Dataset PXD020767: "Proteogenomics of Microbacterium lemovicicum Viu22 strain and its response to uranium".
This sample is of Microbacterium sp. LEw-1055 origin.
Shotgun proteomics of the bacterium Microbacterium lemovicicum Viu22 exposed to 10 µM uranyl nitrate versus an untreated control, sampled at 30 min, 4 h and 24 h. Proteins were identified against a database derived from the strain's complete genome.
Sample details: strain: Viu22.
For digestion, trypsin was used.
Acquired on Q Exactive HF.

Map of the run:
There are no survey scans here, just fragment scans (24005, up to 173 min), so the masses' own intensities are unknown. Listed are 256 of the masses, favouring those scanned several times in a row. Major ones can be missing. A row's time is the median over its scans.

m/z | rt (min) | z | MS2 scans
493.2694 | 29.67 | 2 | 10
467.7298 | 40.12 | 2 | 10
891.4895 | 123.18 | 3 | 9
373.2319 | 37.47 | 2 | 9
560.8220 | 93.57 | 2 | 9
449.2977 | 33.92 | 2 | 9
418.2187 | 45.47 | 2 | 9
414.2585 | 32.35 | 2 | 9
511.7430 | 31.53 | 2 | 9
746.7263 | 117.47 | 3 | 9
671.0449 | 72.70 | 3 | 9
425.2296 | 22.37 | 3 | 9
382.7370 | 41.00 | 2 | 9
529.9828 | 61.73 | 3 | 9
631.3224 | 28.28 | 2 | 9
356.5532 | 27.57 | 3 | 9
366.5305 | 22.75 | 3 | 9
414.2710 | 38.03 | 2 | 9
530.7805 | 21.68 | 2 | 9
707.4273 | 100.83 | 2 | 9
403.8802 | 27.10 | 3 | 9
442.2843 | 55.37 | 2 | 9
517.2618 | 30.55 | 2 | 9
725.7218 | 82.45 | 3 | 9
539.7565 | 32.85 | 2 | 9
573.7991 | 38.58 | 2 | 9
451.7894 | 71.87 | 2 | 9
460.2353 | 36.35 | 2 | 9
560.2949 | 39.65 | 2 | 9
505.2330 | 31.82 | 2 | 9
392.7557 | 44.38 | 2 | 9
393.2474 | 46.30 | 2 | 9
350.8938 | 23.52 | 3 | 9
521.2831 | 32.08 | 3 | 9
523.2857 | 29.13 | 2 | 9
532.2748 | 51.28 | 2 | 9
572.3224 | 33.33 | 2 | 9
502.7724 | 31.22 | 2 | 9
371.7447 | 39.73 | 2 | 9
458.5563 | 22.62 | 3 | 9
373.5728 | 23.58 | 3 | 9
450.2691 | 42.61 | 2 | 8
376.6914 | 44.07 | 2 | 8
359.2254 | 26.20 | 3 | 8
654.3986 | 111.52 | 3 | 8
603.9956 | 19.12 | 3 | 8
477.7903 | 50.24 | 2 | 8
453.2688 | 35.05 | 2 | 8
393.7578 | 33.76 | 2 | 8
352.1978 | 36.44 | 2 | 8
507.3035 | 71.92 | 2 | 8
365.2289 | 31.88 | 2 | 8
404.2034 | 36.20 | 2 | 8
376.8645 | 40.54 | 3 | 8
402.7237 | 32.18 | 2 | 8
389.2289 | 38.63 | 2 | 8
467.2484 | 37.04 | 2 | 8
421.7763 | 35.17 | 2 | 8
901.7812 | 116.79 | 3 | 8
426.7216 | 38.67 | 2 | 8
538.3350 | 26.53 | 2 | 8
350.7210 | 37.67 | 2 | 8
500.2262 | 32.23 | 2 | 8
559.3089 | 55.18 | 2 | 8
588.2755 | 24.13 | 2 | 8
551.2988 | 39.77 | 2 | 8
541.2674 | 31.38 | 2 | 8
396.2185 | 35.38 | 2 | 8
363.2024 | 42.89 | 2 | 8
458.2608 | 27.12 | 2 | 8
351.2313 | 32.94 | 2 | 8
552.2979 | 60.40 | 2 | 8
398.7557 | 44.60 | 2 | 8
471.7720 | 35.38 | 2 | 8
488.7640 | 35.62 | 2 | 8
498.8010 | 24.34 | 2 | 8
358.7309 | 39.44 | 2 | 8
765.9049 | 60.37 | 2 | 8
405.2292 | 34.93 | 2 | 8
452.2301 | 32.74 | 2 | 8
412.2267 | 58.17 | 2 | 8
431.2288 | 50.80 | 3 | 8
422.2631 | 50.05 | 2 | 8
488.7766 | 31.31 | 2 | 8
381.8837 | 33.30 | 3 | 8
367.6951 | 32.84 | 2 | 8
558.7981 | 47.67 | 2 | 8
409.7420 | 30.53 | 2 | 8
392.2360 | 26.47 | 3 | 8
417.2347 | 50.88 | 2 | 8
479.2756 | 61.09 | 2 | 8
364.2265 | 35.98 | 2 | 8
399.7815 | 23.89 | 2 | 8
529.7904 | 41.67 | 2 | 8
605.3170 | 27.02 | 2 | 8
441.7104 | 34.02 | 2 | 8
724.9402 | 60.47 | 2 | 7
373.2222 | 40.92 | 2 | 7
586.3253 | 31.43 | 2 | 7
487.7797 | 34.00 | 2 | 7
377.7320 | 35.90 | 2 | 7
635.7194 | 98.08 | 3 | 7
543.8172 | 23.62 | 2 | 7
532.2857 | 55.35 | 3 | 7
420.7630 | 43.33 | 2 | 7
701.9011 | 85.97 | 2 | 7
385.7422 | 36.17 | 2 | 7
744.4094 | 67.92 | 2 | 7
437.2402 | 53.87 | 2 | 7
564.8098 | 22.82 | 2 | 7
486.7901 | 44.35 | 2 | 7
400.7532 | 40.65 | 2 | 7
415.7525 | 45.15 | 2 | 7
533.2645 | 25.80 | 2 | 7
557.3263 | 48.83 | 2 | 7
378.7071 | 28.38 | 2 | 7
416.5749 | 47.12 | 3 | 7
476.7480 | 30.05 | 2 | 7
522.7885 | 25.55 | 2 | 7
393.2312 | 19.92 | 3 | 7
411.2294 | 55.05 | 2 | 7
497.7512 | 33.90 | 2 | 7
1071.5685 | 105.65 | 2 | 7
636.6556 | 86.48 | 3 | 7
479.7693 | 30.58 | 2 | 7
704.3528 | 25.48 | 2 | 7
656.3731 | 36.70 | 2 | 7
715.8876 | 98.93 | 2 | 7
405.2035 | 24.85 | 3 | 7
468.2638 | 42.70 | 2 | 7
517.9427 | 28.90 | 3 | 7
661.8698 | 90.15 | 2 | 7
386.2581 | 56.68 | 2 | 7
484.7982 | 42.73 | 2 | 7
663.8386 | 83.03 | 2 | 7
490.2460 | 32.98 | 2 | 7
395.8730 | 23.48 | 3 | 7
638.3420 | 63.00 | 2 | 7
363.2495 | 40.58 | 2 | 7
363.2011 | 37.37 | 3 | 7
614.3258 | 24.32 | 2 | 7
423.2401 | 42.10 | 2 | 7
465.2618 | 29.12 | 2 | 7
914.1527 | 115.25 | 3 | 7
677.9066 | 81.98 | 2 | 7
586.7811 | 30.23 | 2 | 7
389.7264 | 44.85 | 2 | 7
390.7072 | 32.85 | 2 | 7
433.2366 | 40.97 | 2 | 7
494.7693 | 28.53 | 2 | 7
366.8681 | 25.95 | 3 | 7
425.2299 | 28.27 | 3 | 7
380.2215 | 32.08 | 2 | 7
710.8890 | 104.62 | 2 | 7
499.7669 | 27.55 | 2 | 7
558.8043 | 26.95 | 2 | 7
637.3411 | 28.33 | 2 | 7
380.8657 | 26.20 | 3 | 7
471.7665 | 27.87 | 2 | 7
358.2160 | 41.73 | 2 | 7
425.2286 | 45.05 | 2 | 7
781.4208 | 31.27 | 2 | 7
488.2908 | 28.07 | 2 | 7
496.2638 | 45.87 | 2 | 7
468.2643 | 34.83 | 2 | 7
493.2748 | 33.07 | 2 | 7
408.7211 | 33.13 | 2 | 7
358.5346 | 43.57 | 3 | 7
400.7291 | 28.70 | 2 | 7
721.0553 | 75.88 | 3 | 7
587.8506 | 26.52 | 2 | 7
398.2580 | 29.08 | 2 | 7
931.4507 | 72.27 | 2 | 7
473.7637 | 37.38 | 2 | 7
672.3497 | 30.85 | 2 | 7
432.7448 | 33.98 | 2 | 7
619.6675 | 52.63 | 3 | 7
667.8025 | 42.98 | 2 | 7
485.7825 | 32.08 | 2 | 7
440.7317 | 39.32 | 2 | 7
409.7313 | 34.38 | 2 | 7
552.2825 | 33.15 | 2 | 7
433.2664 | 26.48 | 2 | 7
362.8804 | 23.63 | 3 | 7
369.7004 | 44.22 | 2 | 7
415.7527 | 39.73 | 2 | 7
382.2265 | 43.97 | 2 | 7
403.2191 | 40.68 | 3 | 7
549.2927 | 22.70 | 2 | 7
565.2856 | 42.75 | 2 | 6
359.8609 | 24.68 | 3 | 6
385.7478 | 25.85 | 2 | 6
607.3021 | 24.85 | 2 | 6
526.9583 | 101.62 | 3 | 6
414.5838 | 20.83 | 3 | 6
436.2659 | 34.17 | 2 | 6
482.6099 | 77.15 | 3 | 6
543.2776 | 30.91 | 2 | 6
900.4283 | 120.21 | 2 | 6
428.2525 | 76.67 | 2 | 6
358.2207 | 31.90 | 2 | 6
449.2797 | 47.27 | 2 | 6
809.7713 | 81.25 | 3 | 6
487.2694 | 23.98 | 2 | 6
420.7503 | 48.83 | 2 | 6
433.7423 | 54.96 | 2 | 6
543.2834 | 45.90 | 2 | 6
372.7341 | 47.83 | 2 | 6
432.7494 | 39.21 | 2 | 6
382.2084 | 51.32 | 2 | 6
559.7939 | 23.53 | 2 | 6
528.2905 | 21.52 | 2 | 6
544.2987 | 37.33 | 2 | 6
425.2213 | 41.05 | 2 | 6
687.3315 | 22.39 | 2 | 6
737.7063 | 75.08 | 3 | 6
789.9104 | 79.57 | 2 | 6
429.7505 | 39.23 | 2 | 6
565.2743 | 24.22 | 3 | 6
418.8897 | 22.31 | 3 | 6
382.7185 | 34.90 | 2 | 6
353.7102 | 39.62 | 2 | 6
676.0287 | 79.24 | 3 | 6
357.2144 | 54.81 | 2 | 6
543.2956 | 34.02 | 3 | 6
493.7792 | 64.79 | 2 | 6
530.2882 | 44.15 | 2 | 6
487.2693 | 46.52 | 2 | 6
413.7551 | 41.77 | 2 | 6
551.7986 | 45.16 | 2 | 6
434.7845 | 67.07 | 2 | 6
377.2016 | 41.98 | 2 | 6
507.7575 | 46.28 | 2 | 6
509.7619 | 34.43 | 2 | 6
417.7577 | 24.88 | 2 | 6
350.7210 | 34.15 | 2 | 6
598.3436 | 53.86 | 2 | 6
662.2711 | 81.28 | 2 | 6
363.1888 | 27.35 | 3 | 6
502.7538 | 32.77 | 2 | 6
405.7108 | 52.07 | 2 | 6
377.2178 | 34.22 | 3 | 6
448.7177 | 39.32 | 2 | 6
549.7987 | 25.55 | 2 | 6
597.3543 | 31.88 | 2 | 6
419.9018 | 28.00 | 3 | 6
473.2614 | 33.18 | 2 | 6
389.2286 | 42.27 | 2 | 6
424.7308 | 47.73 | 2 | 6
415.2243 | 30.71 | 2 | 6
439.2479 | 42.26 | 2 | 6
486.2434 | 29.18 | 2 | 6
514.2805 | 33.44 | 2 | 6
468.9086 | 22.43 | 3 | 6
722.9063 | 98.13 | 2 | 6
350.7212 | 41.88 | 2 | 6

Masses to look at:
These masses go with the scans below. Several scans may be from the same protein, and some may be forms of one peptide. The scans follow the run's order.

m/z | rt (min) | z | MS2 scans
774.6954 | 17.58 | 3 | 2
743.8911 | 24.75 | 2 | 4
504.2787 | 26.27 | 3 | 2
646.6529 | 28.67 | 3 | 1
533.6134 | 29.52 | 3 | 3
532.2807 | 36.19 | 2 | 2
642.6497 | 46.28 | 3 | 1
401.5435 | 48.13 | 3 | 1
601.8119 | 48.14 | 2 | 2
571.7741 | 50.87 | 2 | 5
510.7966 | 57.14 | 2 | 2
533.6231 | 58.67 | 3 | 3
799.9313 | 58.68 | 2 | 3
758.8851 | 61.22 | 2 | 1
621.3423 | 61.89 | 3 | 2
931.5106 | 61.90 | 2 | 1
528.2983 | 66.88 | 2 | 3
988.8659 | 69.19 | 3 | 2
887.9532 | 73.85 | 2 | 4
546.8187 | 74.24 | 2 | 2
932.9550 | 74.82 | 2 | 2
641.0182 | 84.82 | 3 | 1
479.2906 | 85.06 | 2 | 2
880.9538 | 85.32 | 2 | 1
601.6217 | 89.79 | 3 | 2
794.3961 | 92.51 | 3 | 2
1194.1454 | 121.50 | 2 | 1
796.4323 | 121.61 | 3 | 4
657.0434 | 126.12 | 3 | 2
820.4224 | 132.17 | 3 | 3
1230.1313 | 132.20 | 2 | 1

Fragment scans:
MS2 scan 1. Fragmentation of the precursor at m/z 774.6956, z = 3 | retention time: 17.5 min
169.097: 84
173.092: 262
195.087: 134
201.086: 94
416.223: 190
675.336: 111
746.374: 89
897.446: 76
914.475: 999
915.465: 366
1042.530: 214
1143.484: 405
Candidates:
#1 AESDADRTPAEHGAPAATSAPSGR	probable
Interpreted peaks:
  1143.484 b11
  173.092 a2
  1042.530 y12
  416.223 y4
  195.087 internal HG
  675.336 y7
  201.086 b2
  746.374 y8
  169.097 internal PA
  897.446 y10-NH3

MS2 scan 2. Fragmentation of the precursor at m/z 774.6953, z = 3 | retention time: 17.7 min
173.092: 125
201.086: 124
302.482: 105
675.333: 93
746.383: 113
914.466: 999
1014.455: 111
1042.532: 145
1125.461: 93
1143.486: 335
Same precursor as scan 1 and at about the same time. Recurring here: scan 1's b2, b11, y7, y8 and y12.
Candidates:
#1 AESDADRTPAEHGAPAATSAPSGR	probable
Interpreted peaks:
  914.466 y10
  1143.486 b11
  1042.532 y12
  173.092 a2
  201.086 b2
  746.383 y8
  1014.455 b10
  675.333 y7
  1125.461 b11-H2O

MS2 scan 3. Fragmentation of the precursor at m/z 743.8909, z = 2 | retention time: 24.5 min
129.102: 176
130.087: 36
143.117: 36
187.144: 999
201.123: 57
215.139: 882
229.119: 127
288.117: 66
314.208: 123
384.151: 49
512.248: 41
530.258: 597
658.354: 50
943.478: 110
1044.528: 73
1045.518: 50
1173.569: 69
Candidates:
#1 TLVETGEVKPGNDK	probable
Interpreted peaks:
  187.144 a2
  215.139 b2
  530.258 y5
  129.102 y1-H2O
  229.119 internal VE
  314.208 b3
  943.478 y9
  1044.528 y10
  1173.569 y11
  288.117 internal ETG
  201.123 internal VE-CO
  658.354 y6
  384.151 internal PGND
  512.248 y5-H2O
  130.087 y1-NH3

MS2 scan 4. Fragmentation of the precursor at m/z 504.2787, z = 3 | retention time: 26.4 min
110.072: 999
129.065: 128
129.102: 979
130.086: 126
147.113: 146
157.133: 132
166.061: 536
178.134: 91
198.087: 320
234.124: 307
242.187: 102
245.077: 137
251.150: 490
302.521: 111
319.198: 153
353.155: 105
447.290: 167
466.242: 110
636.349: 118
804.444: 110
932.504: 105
Candidates:
#1 IHGSALGADELKATK	secure
Source protein: Transketolase (tktA, A0A4Y3QP12, Microbacterium testaceum)
Interpreted peaks:
  110.072 Imm-H
  129.102 y1-H2O
  251.150 b2
  447.290 y4
  319.198 y3
  147.113 y1
  245.077 internal DE
  129.065 internal GA
  130.086 y1-NH3
  636.349 b7
  466.242 b5
  804.444 y7
  353.155 internal HGSA
  932.504 y9
  242.187 internal LK

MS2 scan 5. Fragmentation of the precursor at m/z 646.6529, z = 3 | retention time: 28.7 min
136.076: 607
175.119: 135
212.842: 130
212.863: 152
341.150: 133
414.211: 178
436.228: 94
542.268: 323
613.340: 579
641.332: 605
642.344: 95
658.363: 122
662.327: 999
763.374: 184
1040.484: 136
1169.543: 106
Candidates:
#1 RQEQVKENYTPENFR	secure
Interpreted peaks:
  662.327 y5
  136.076 Imm-Y
  641.332 b5
  613.340 a5
  542.268 b4
  763.374 y6
  414.211 b3
  1040.484 y8
  175.119 y1
  436.228 y3

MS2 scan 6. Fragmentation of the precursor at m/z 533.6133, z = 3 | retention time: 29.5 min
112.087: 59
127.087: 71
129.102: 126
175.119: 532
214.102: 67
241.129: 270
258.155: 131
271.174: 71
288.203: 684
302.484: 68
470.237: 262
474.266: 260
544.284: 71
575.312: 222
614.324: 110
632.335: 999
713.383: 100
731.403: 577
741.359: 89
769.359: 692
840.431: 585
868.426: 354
Candidates:
#1 TRPDGQGGVVGTGELR	secure
Interpreted peaks:
  632.335 y6
  769.359 b8
  288.203 y2
  840.431 a9
  731.403 y7
  175.119 y1
  868.426 b9
  241.129 b2-NH3
  470.237 b4
  474.266 y4
  575.312 y5
  258.155 b2
  614.324 y6-H2O
  741.359 a8
  271.174 y2-NH3
  112.087 Imm-R-NH3

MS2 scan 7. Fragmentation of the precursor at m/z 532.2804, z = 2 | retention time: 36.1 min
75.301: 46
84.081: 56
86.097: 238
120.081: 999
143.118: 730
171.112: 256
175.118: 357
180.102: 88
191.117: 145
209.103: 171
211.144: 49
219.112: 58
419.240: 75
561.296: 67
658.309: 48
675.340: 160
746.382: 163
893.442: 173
Candidates:
#1 AVFANTAVDR	secure
Source protein: Mannitol-1-phosphate 5-dehydrogenase (mtlD, A0A147EXU2, Microbacterium testaceum)
Interpreted peaks:
  120.081 Imm-F
  143.118 a2
  175.118 y1
  171.112 b2
  893.442 y8
  746.382 y7
  675.340 b7
  191.117 internal FA-CO
  561.296 y5
  219.112 internal FA
  658.309 b7-NH3

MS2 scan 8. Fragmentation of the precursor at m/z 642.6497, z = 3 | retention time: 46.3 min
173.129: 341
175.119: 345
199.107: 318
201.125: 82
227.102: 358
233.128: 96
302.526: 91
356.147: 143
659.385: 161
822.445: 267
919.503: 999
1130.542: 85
Candidates:
#1 LSPEEAENHPYGNVITR	probable
Source protein: Protein phosphatase (NS220_17860, A0A147ESK4, Microbacterium testaceum)
Interpreted peaks:
  919.503 y8
  227.102 internal PE
  175.119 y1
  173.129 a2
  199.107 internal PE-CO
  822.445 y7
  659.385 y6
  356.147 internal PEE
  201.125 b2

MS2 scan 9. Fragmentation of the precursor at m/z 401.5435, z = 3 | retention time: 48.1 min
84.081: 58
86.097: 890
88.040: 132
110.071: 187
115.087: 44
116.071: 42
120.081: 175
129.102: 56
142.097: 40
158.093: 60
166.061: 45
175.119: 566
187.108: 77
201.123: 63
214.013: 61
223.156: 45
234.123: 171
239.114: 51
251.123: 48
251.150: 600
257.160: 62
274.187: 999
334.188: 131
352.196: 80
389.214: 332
Candidates:
#1 LHTFSDLDVR	secure
Interpreted peaks:
  274.187 y2
  86.097 Imm-L/I
  251.150 b2
  175.119 y1
  389.214 y3
  110.071 Imm-H
  120.081 Imm-F
  88.040 Imm-D
  334.188 b3-H2O
  352.196 b3
  257.160 y2-NH3
  158.093 y1-NH3
  239.114 internal HT
  223.156 a2

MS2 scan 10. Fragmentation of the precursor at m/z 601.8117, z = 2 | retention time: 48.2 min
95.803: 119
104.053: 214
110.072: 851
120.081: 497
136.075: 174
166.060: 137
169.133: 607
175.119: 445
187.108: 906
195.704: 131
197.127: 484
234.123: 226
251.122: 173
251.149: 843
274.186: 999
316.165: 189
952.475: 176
The same neutral mass as scan 9, in a different charge state and at about the same time. The peaks in common include scan 9's b2, y1 and y2.
Candidates:
#1 LHTFSDLDVR	probable
Interpreted peaks:
  274.186 y2
  110.072 Imm-H
  251.149 b2
  120.081 Imm-F
  175.119 y1
  952.475 y8

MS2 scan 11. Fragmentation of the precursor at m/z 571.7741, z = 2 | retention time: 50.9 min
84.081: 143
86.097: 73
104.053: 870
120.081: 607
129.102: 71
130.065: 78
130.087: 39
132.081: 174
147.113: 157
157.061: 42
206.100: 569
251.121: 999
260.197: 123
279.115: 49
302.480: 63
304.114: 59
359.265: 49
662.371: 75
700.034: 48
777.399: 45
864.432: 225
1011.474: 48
Candidates:
#1 MFSDSSEVLK	secure
Interpreted peaks:
  251.121 a2
  104.053 Imm-M
  120.081 Imm-F
  864.432 y8
  147.113 y1
  84.081 Imm-K-NH3
  260.197 y2
  662.371 y6
  86.097 Imm-L/I
  129.102 y1-H2O
  304.114 internal SSE
  279.115 b2
  359.265 y3
  777.399 y7
  130.087 y1-NH3

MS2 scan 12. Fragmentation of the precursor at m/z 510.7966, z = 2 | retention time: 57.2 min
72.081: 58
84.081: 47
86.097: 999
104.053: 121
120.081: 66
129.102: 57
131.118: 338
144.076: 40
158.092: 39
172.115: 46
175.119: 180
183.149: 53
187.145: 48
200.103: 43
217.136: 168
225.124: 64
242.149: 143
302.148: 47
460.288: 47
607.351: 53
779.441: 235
Candidates:
#1 LQATFALTR	secure
Interpreted peaks:
  86.097 Imm-L/I
  779.441 y7
  175.119 y1
  242.149 b2
  120.081 Imm-F
  225.124 b2-NH3
  607.351 y5
  460.288 y4
  200.103 internal QA
  158.092 y1-NH3

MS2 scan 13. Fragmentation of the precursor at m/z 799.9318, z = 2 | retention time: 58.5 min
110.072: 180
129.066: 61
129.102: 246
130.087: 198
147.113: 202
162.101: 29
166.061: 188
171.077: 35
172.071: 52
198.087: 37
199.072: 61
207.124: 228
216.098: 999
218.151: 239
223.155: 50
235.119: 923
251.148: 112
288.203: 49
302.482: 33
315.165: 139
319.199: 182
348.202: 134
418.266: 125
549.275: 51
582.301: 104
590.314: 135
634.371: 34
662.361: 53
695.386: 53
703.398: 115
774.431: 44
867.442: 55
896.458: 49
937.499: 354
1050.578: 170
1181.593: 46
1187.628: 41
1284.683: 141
Candidates:
#1 TNVPHIYAIGDVTAK	secure
Source protein: a variant or close relative of Dihydrolipoyl dehydrogenase (RSA3_05785, A0A147F9Q8, Microbacterium testaceum)
Interpreted peaks:
  216.098 b2
  235.119 internal PH
  937.499 y9
  129.102 y1-H2O
  218.151 y2
  207.124 internal PH-CO
  147.113 y1
  130.087 y1-NH3
  319.199 y3
  110.072 Imm-H
  1050.578 y10
  1284.683 y12
  315.165 b3
  590.314 y6
  348.202 internal PHI
  418.266 y4
  703.398 y7
  251.148 internal HI
  582.301 b11-H2O++
  199.072 b2-NH3
  695.386 internal PHIYAI
  662.361 b6
  549.275 b5
  223.155 internal HI-CO
  896.458 b8
  1181.593 b11
  774.431 y8
  1187.628 y11
  198.087 b2-H2O
  634.371 a6

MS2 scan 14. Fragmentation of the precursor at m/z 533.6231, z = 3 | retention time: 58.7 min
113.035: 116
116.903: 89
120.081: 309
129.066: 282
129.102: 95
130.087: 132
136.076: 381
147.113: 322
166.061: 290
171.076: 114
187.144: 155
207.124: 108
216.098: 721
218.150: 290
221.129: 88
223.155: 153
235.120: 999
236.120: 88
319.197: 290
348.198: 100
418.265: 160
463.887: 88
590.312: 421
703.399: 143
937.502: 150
The same neutral mass as scan 13, in a different charge state and at about the same time. The peaks in common include that scan's b2, y1, y2, y3, y4, y6, y7 and y9.
Candidates:
#1 TNVPHIYAIGDVTAK	secure
Source protein: a variant or close relative of Dihydrolipoyl dehydrogenase (RSA3_05785, A0A147F9Q8, Microbacterium testaceum)
Interpreted peaks:
  235.120 internal PH
  216.098 b2
  590.312 y6
  136.076 Imm-Y
  147.113 y1
  218.150 y2
  319.197 y3
  418.265 y4
  937.502 y9
  703.399 y7
  130.087 y1-NH3
  207.124 internal PH-CO
  129.102 y1-H2O

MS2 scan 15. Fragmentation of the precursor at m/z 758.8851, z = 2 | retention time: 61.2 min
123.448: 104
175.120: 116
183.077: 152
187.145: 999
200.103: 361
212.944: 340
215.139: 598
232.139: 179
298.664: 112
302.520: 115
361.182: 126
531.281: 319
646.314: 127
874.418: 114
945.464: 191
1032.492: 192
Candidates:
#1 TLAQASADIDAVEGR	secure
Interpreted peaks:
  187.145 a2
  215.139 b2
  200.103 internal AQ
  531.281 y5
  1032.492 y10
  945.464 y9
  232.139 y2
  646.314 y6
  361.182 y3
  175.120 y1
  874.418 y8

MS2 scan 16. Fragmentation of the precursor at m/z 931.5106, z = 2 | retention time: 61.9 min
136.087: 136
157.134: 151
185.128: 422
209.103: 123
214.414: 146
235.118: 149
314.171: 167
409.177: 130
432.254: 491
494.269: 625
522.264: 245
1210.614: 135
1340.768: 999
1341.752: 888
Candidates:
#1 ALEAHPSLVIVAGGDGTVR	uncertain
Interpreted peaks:
  1340.768 y14
  494.269 a5
  432.254 y4
  185.128 b2
  522.264 b5
  314.171 b3
  157.134 a2
  235.118 internal HP
  209.103 internal AH

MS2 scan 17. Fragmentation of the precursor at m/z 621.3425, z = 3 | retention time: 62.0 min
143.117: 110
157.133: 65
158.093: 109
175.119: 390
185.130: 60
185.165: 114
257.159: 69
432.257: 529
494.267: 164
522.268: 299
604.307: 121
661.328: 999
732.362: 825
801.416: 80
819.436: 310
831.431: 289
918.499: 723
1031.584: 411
Candidates:
#1 ALEAHPSLVIVAGGDGTVR	secure
Interpreted peaks:
  661.328 y7
  732.362 y8
  918.499 b9
  432.257 y4
  1031.584 b10
  175.119 y1
  819.436 b8
  522.268 b5
  831.431 y9
  604.307 y6
  158.093 y1-NH3
  801.416 b8-H2O
  257.159 y2-NH3
  157.133 a2
  185.130 b2

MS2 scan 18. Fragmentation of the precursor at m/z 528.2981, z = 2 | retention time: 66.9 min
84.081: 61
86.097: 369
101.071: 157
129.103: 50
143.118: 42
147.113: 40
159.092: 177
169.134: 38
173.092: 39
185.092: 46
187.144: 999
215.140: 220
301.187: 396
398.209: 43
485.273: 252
Candidates:
#1 TIIGWPSPGK	probable
Source protein: Transketolase (tktA, A0A4Y3QP12, Microbacterium testaceum)
Interpreted peaks:
  187.144 a2
  301.187 y3
  86.097 Imm-L/I
  485.273 y5
  215.140 b2
  159.092 Imm-W
  84.081 Imm-K-NH3
  129.103 y1-H2O
  185.092 internal PS
  147.113 y1

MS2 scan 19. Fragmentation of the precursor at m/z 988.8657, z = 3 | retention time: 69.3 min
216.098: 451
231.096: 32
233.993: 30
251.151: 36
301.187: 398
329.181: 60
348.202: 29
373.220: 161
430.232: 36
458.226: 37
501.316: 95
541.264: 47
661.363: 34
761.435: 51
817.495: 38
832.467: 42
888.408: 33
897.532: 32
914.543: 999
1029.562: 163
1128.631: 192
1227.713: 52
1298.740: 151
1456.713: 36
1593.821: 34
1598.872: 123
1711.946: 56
Candidates:
#1 TGGIETFEAPIHISNVAVVDPSTKKPTR	probable
Interpreted peaks:
  914.543 y8
  216.098 b3
  301.187 a4
  1128.631 y10
  1029.562 y9
  373.220 y3
  1298.740 y12
  1598.872 y15
  501.316 y4
  329.181 b4
  1711.946 y16
  1227.713 y11
  541.264 b6-H2O
  817.495 y7
  458.226 b5
  430.232 a5
  251.151 internal IH
  888.408 b9-H2O
  231.096 internal ET
  897.532 y8-NH3
  348.202 internal PIH

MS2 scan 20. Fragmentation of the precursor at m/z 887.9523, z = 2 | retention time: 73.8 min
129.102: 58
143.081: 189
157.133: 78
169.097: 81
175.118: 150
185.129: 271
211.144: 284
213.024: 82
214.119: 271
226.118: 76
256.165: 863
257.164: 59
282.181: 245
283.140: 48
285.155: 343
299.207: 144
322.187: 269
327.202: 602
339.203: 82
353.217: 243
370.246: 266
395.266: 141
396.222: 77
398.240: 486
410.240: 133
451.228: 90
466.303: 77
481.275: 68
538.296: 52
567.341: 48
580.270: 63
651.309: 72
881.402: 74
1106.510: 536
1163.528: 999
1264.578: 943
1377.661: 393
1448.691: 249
Candidates:
#1 AALAALTGPQTEAEEFR	secure
Interpreted peaks:
  1163.528 y10
  1264.578 y11
  256.165 b3
  327.202 b4
  1106.510 y9
  398.240 b5
  1377.661 y12
  185.129 internal AL
  322.187 y2
  370.246 a5
  1448.691 y13
  143.081 b2
  175.118 y1
  299.207 a4
  451.228 y3
  157.133 internal AL-CO
  226.118 internal PQ
  881.402 y7
  651.309 y5
  580.270 y4
  283.140 internal GPQ

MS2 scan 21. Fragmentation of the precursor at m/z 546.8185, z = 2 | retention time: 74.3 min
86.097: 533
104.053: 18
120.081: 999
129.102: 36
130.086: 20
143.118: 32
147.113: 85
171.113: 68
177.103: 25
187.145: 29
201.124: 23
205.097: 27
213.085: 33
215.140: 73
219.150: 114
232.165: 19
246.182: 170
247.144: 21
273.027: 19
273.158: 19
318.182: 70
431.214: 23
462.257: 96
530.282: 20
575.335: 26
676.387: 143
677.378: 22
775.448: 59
Candidates:
#1 LGFVTITDVK	secure
Interpreted peaks:
  120.081 Imm-F
  86.097 Imm-L/I
  246.182 y2
  676.387 y6
  219.150 internal FV-CO
  462.257 y4
  147.113 y1
  215.140 internal TI
  318.182 b3
  171.113 b2
  129.102 y1-H2O
  143.118 a2
  187.145 internal TI-CO
  205.097 internal GF
  575.335 y5
  177.103 internal GF-CO
  431.214 internal TITD
  201.124 internal VT
  247.144 internal FV
  130.086 y1-NH3

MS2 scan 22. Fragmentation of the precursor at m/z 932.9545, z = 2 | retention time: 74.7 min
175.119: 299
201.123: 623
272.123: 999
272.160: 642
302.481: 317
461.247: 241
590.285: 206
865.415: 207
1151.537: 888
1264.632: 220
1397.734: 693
Candidates:
#1 VGDLTDLGTQFQETGQR	probable
Interpreted peaks:
  272.123 b3
  1151.537 y10
  272.160 internal LGT
  175.119 y1
  461.247 y4
  1264.632 y11
  865.415 y7
  590.285 y5

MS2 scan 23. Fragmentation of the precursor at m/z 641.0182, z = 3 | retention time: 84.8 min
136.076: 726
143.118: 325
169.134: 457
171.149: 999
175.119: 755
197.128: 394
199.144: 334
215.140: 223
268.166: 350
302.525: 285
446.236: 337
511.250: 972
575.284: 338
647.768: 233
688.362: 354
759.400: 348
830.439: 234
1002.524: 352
Candidates:
#1 VVPVADQPLATAAIEEAAR	probable
Interpreted peaks:
  171.149 a2
  511.250 internal PVADQ
  175.119 y1
  169.134 internal VP-CO
  197.128 internal VP
  688.362 y6
  1002.524 y10
  268.166 internal PVA
  759.400 y7
  575.284 y5
  446.236 y4
  199.144 b2
  830.439 y8

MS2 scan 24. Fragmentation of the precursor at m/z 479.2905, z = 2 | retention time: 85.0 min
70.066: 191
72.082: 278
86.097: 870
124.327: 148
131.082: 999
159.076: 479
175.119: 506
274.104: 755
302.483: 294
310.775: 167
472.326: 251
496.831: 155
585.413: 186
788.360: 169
Candidates:
#1 SADVLALLR	secure
Interpreted peaks:
  131.082 a2
  86.097 Imm-L/I
  274.104 b3
  175.119 y1
  159.076 b2
  72.082 Imm-V
  472.326 y4
  585.413 y5

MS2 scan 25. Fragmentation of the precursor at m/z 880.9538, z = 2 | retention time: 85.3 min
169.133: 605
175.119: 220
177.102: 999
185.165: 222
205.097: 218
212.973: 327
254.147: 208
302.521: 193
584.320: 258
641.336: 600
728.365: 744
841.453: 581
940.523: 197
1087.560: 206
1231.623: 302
Candidates:
#1 GFEPVGSFVISGPPASGR	probable
Interpreted peaks:
  177.102 a2
  728.365 y8
  641.336 y7
  841.453 y9
  584.320 y6
  175.119 y1
  205.097 b2
  254.147 internal PVG
  940.523 y10

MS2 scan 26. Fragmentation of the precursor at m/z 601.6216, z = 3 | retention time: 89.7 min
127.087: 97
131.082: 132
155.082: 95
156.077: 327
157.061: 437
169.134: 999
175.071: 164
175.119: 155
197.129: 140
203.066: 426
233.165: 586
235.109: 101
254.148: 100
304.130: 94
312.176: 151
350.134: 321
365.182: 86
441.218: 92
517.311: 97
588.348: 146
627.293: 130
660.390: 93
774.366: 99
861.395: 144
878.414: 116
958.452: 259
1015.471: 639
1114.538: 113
Candidates:
#1 SDFLEPVGPSFWERH	secure
Interpreted peaks:
  169.134 internal PV-CO
  1015.471 y8
  203.066 b2
  156.077 y1
  350.134 b3
  958.452 y7
  175.071 a2
  312.176 y2
  861.395 y6
  197.129 internal PV
  627.293 y4
  1114.538 y9
  235.109 internal SF
  254.148 internal PVG
  774.366 y5
  127.087 internal GP-CO
  155.082 internal GP
  441.218 y3

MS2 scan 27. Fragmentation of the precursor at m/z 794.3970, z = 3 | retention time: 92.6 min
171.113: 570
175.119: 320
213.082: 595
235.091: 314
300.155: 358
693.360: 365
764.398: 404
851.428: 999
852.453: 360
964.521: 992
Candidates:
#1 MMGGDGLRDATAAAVLSANYVAAR	uncertain
Interpreted peaks:
  851.428 y8
  964.521 y9
  171.113 internal GL
  764.398 y7
  693.360 y6
  175.119 y1
  235.091 a2

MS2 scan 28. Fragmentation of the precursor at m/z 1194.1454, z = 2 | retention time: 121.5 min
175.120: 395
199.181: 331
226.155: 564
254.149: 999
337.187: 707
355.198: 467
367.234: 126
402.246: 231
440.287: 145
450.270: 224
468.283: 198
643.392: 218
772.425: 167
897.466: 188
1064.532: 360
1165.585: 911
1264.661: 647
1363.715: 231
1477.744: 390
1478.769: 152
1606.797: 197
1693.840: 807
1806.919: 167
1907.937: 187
Candidates:
#1 LLPGVTLSENVVTYEEQILNR	secure
Source protein: Dihydrolipoyl dehydrogenase (RSA3_05785, A0A147F9Q8, Microbacterium testaceum)
Interpreted peaks:
  254.149 internal PGV
  1165.585 y9
  1693.840 y14
  1264.661 y10
  355.198 internal PGVT
  175.120 y1
  1477.744 y12
  1064.532 y8
  199.181 a2
  402.246 y3
  1363.715 y11
  643.392 y5
  468.283 internal PGVTL
  1606.797 y13
  1907.937 y16
  1806.919 y15
  772.425 y6
  367.234 internal LPGV

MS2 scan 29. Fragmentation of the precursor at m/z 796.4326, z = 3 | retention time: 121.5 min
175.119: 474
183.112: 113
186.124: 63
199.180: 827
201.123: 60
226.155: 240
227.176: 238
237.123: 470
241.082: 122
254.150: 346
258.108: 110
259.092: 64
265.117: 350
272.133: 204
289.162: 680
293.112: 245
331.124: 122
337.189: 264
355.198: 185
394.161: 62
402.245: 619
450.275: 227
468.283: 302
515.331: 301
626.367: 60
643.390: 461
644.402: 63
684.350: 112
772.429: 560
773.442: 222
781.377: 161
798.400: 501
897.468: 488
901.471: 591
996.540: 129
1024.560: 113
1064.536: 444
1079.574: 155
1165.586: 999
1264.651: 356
Same neutral mass as scan 28, at another charge and at about the same time. The peaks in common include that scan's y1, y3, y5, y6, y8, y9 and y10.
Candidates:
#1 LLPGVTLSENVVTYEEQILNR	secure
Source protein: Dihydrolipoyl dehydrogenase (RSA3_05785, A0A147F9Q8, Microbacterium testaceum)
Interpreted peaks:
  1165.586 y9
  199.180 a2
  289.162 y2
  402.245 y3
  901.471 y7
  772.429 y6
  175.119 y1
  237.123 internal TY-CO
  643.390 y5
  1064.536 y8
  1264.651 y10
  265.117 internal TY
  254.150 internal PGV
  468.283 internal PGVTL
  515.331 y4
  293.112 internal YE
  227.176 b2
  272.133 y2-NH3
  355.198 internal PGVT
  331.124 internal SEN
  241.082 internal EE-H2O
  1024.560 b10
  183.112 internal VT-H2O
  258.108 internal EQ
  259.092 internal EE
  394.161 internal TYE
  201.123 internal VT
  626.367 y5-NH3

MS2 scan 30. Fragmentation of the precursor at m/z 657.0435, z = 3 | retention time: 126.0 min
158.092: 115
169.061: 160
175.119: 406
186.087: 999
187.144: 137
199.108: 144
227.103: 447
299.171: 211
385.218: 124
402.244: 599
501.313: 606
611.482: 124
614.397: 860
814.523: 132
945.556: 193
Candidates:
#1 ANLLTLTAPEMTVLVGGLR	probable
Source protein: Catalase-peroxidase (katG, A0A4Y3QIB7, Microbacterium testaceum)
Interpreted peaks:
  186.087 b2
  614.397 y6
  501.313 y5
  402.244 y4
  227.103 internal PE
  175.119 y1
  299.171 b3
  945.556 y9
  169.061 b2-NH3
  199.108 internal PE-CO
  385.218 y4-NH3
  158.092 a2

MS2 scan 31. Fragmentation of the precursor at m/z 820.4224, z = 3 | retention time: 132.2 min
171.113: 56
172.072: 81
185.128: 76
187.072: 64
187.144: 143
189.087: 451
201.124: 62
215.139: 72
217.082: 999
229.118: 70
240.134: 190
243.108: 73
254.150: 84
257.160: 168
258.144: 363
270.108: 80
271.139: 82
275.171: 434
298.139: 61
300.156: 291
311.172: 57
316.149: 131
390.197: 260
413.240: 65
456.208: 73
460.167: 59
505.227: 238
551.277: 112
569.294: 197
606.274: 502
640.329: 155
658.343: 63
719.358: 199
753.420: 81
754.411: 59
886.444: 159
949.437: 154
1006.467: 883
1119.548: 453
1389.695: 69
Candidates:
#1 SEVGTLALDLAGNVIGETLTDDQK	secure
Interpreted peaks:
  217.082 b2
  1006.467 y9
  606.274 y5
  1119.548 y10
  189.087 a2
  275.171 y2
  258.144 y2-NH3
  300.156 internal ALD
  390.197 y3
  505.227 y4
  719.358 y6
  569.294 b6-H2O
  257.160 y2-H2O
  886.444 b9
  640.329 b7-H2O
  949.437 y8
  187.144 internal TL-CO
  316.149 b3
  551.277 y10-H2O++
  271.139 internal GNV
  753.420 b8-H2O
  172.072 internal GN
  185.128 internal LA
  456.208 b5-H2O
  243.108 internal AGN
  215.139 internal TL
  229.118 internal EV
  1389.695 y13
  413.240 internal LALD
  187.072 internal GE
  658.343 b7
  201.124 internal EV-CO
  298.139 b3-H2O
  460.167 internal TDDQ
  171.113 internal IG

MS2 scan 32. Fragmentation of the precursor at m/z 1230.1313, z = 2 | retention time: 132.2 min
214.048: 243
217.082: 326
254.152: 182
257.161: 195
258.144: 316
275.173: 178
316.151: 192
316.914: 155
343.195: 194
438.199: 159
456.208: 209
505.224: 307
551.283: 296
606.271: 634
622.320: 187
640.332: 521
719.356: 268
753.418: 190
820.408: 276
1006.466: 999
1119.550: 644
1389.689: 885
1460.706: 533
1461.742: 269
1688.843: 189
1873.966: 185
The same neutral mass as scan 31, at another charge and at about the same time. Shared peaks include that scan's b3, y2, y4, y5, y6, y9, y10 and y13.
Candidates:
#1 SEVGTLALDLAGNVIGETLTDDQK	secure
Interpreted peaks:
  1006.466 y9
  1389.689 y13
  1119.550 y10
  606.271 y5
  1460.706 y14
  640.332 b7-H2O
  217.082 b2
  258.144 y2-NH3
  505.224 y4
  820.408 y7
  719.356 y6
  456.208 b5-H2O
  257.161 y2-H2O
  343.195 internal GTLA
  316.151 b3
  753.418 b8-H2O
  1688.843 y16
  275.173 y2

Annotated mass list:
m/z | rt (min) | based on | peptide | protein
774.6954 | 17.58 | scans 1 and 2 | AESDADRTPAEHGAPAATSAPSGR | -
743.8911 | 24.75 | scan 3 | TLVETGEVKPGNDK | -
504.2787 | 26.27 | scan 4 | IHGSALGADELKATK | tktA
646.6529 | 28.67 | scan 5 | RQEQVKENYTPENFR | -
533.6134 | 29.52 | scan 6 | TRPDGQGGVVGTGELR | -
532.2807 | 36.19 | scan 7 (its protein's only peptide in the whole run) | AVFANTAVDR | mtlD (rests on one peptide)
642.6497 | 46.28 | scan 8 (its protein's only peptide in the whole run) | LSPEEAENHPYGNVITR | Protein phosphatase (A0A147ESK4) (rests on one peptide)
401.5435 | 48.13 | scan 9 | LHTFSDLDVR | -
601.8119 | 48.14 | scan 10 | LHTFSDLDVR | -
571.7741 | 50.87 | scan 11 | MFSDSSEVLK | -
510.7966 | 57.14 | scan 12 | LQATFALTR | -
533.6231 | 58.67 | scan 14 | TNVPHIYAIGDVTAK | a variant or close relative of Dihydrolipoyl dehydrogenase (A0A147F9Q8)
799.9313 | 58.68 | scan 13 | TNVPHIYAIGDVTAK | a variant or close relative of Dihydrolipoyl dehydrogenase (A0A147F9Q8)
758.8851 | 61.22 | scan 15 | TLAQASADIDAVEGR | -
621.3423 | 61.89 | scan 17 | ALEAHPSLVIVAGGDGTVR | -
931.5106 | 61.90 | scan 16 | ALEAHPSLVIVAGGDGTVR (uncertain) | -
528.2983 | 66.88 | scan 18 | TIIGWPSPGK | tktA
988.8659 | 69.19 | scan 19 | TGGIETFEAPIHISNVAVVDPSTKKPTR | -
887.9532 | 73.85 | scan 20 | AALAALTGPQTEAEEFR | -
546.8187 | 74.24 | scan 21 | LGFVTITDVK | -
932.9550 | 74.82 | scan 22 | VGDLTDLGTQFQETGQR | -
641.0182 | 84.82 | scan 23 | VVPVADQPLATAAIEEAAR | -
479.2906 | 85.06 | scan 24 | SADVLALLR | -
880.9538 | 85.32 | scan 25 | GFEPVGSFVISGPPASGR | -
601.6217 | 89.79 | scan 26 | SDFLEPVGPSFWERH | -
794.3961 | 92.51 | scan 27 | MMGGDGLRDATAAAVLSANYVAAR (uncertain) | -
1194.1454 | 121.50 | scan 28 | LLPGVTLSENVVTYEEQILNR | Dihydrolipoyl dehydrogenase (A0A147F9Q8)
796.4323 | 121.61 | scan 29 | LLPGVTLSENVVTYEEQILNR | Dihydrolipoyl dehydrogenase (A0A147F9Q8)
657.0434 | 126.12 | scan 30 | ANLLTLTAPEMTVLVGGLR | katG
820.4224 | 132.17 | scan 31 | SEVGTLALDLAGNVIGETLTDDQK | -
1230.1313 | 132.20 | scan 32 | SEVGTLALDLAGNVIGETLTDDQK | -

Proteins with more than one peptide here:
- Scans 4 and 18: 2 peptides of Transketolase (tktA, A0A4Y3QP12, Microbacterium testaceum). These scans cover residues 260-269 and 275-289 of its 699 residues.
- Scans 13, 14, 28 and 29: 2 peptides of Dihydrolipoyl dehydrogenase (RSA3_05785, A0A147F9Q8, Microbacterium testaceum) or of its close relatives.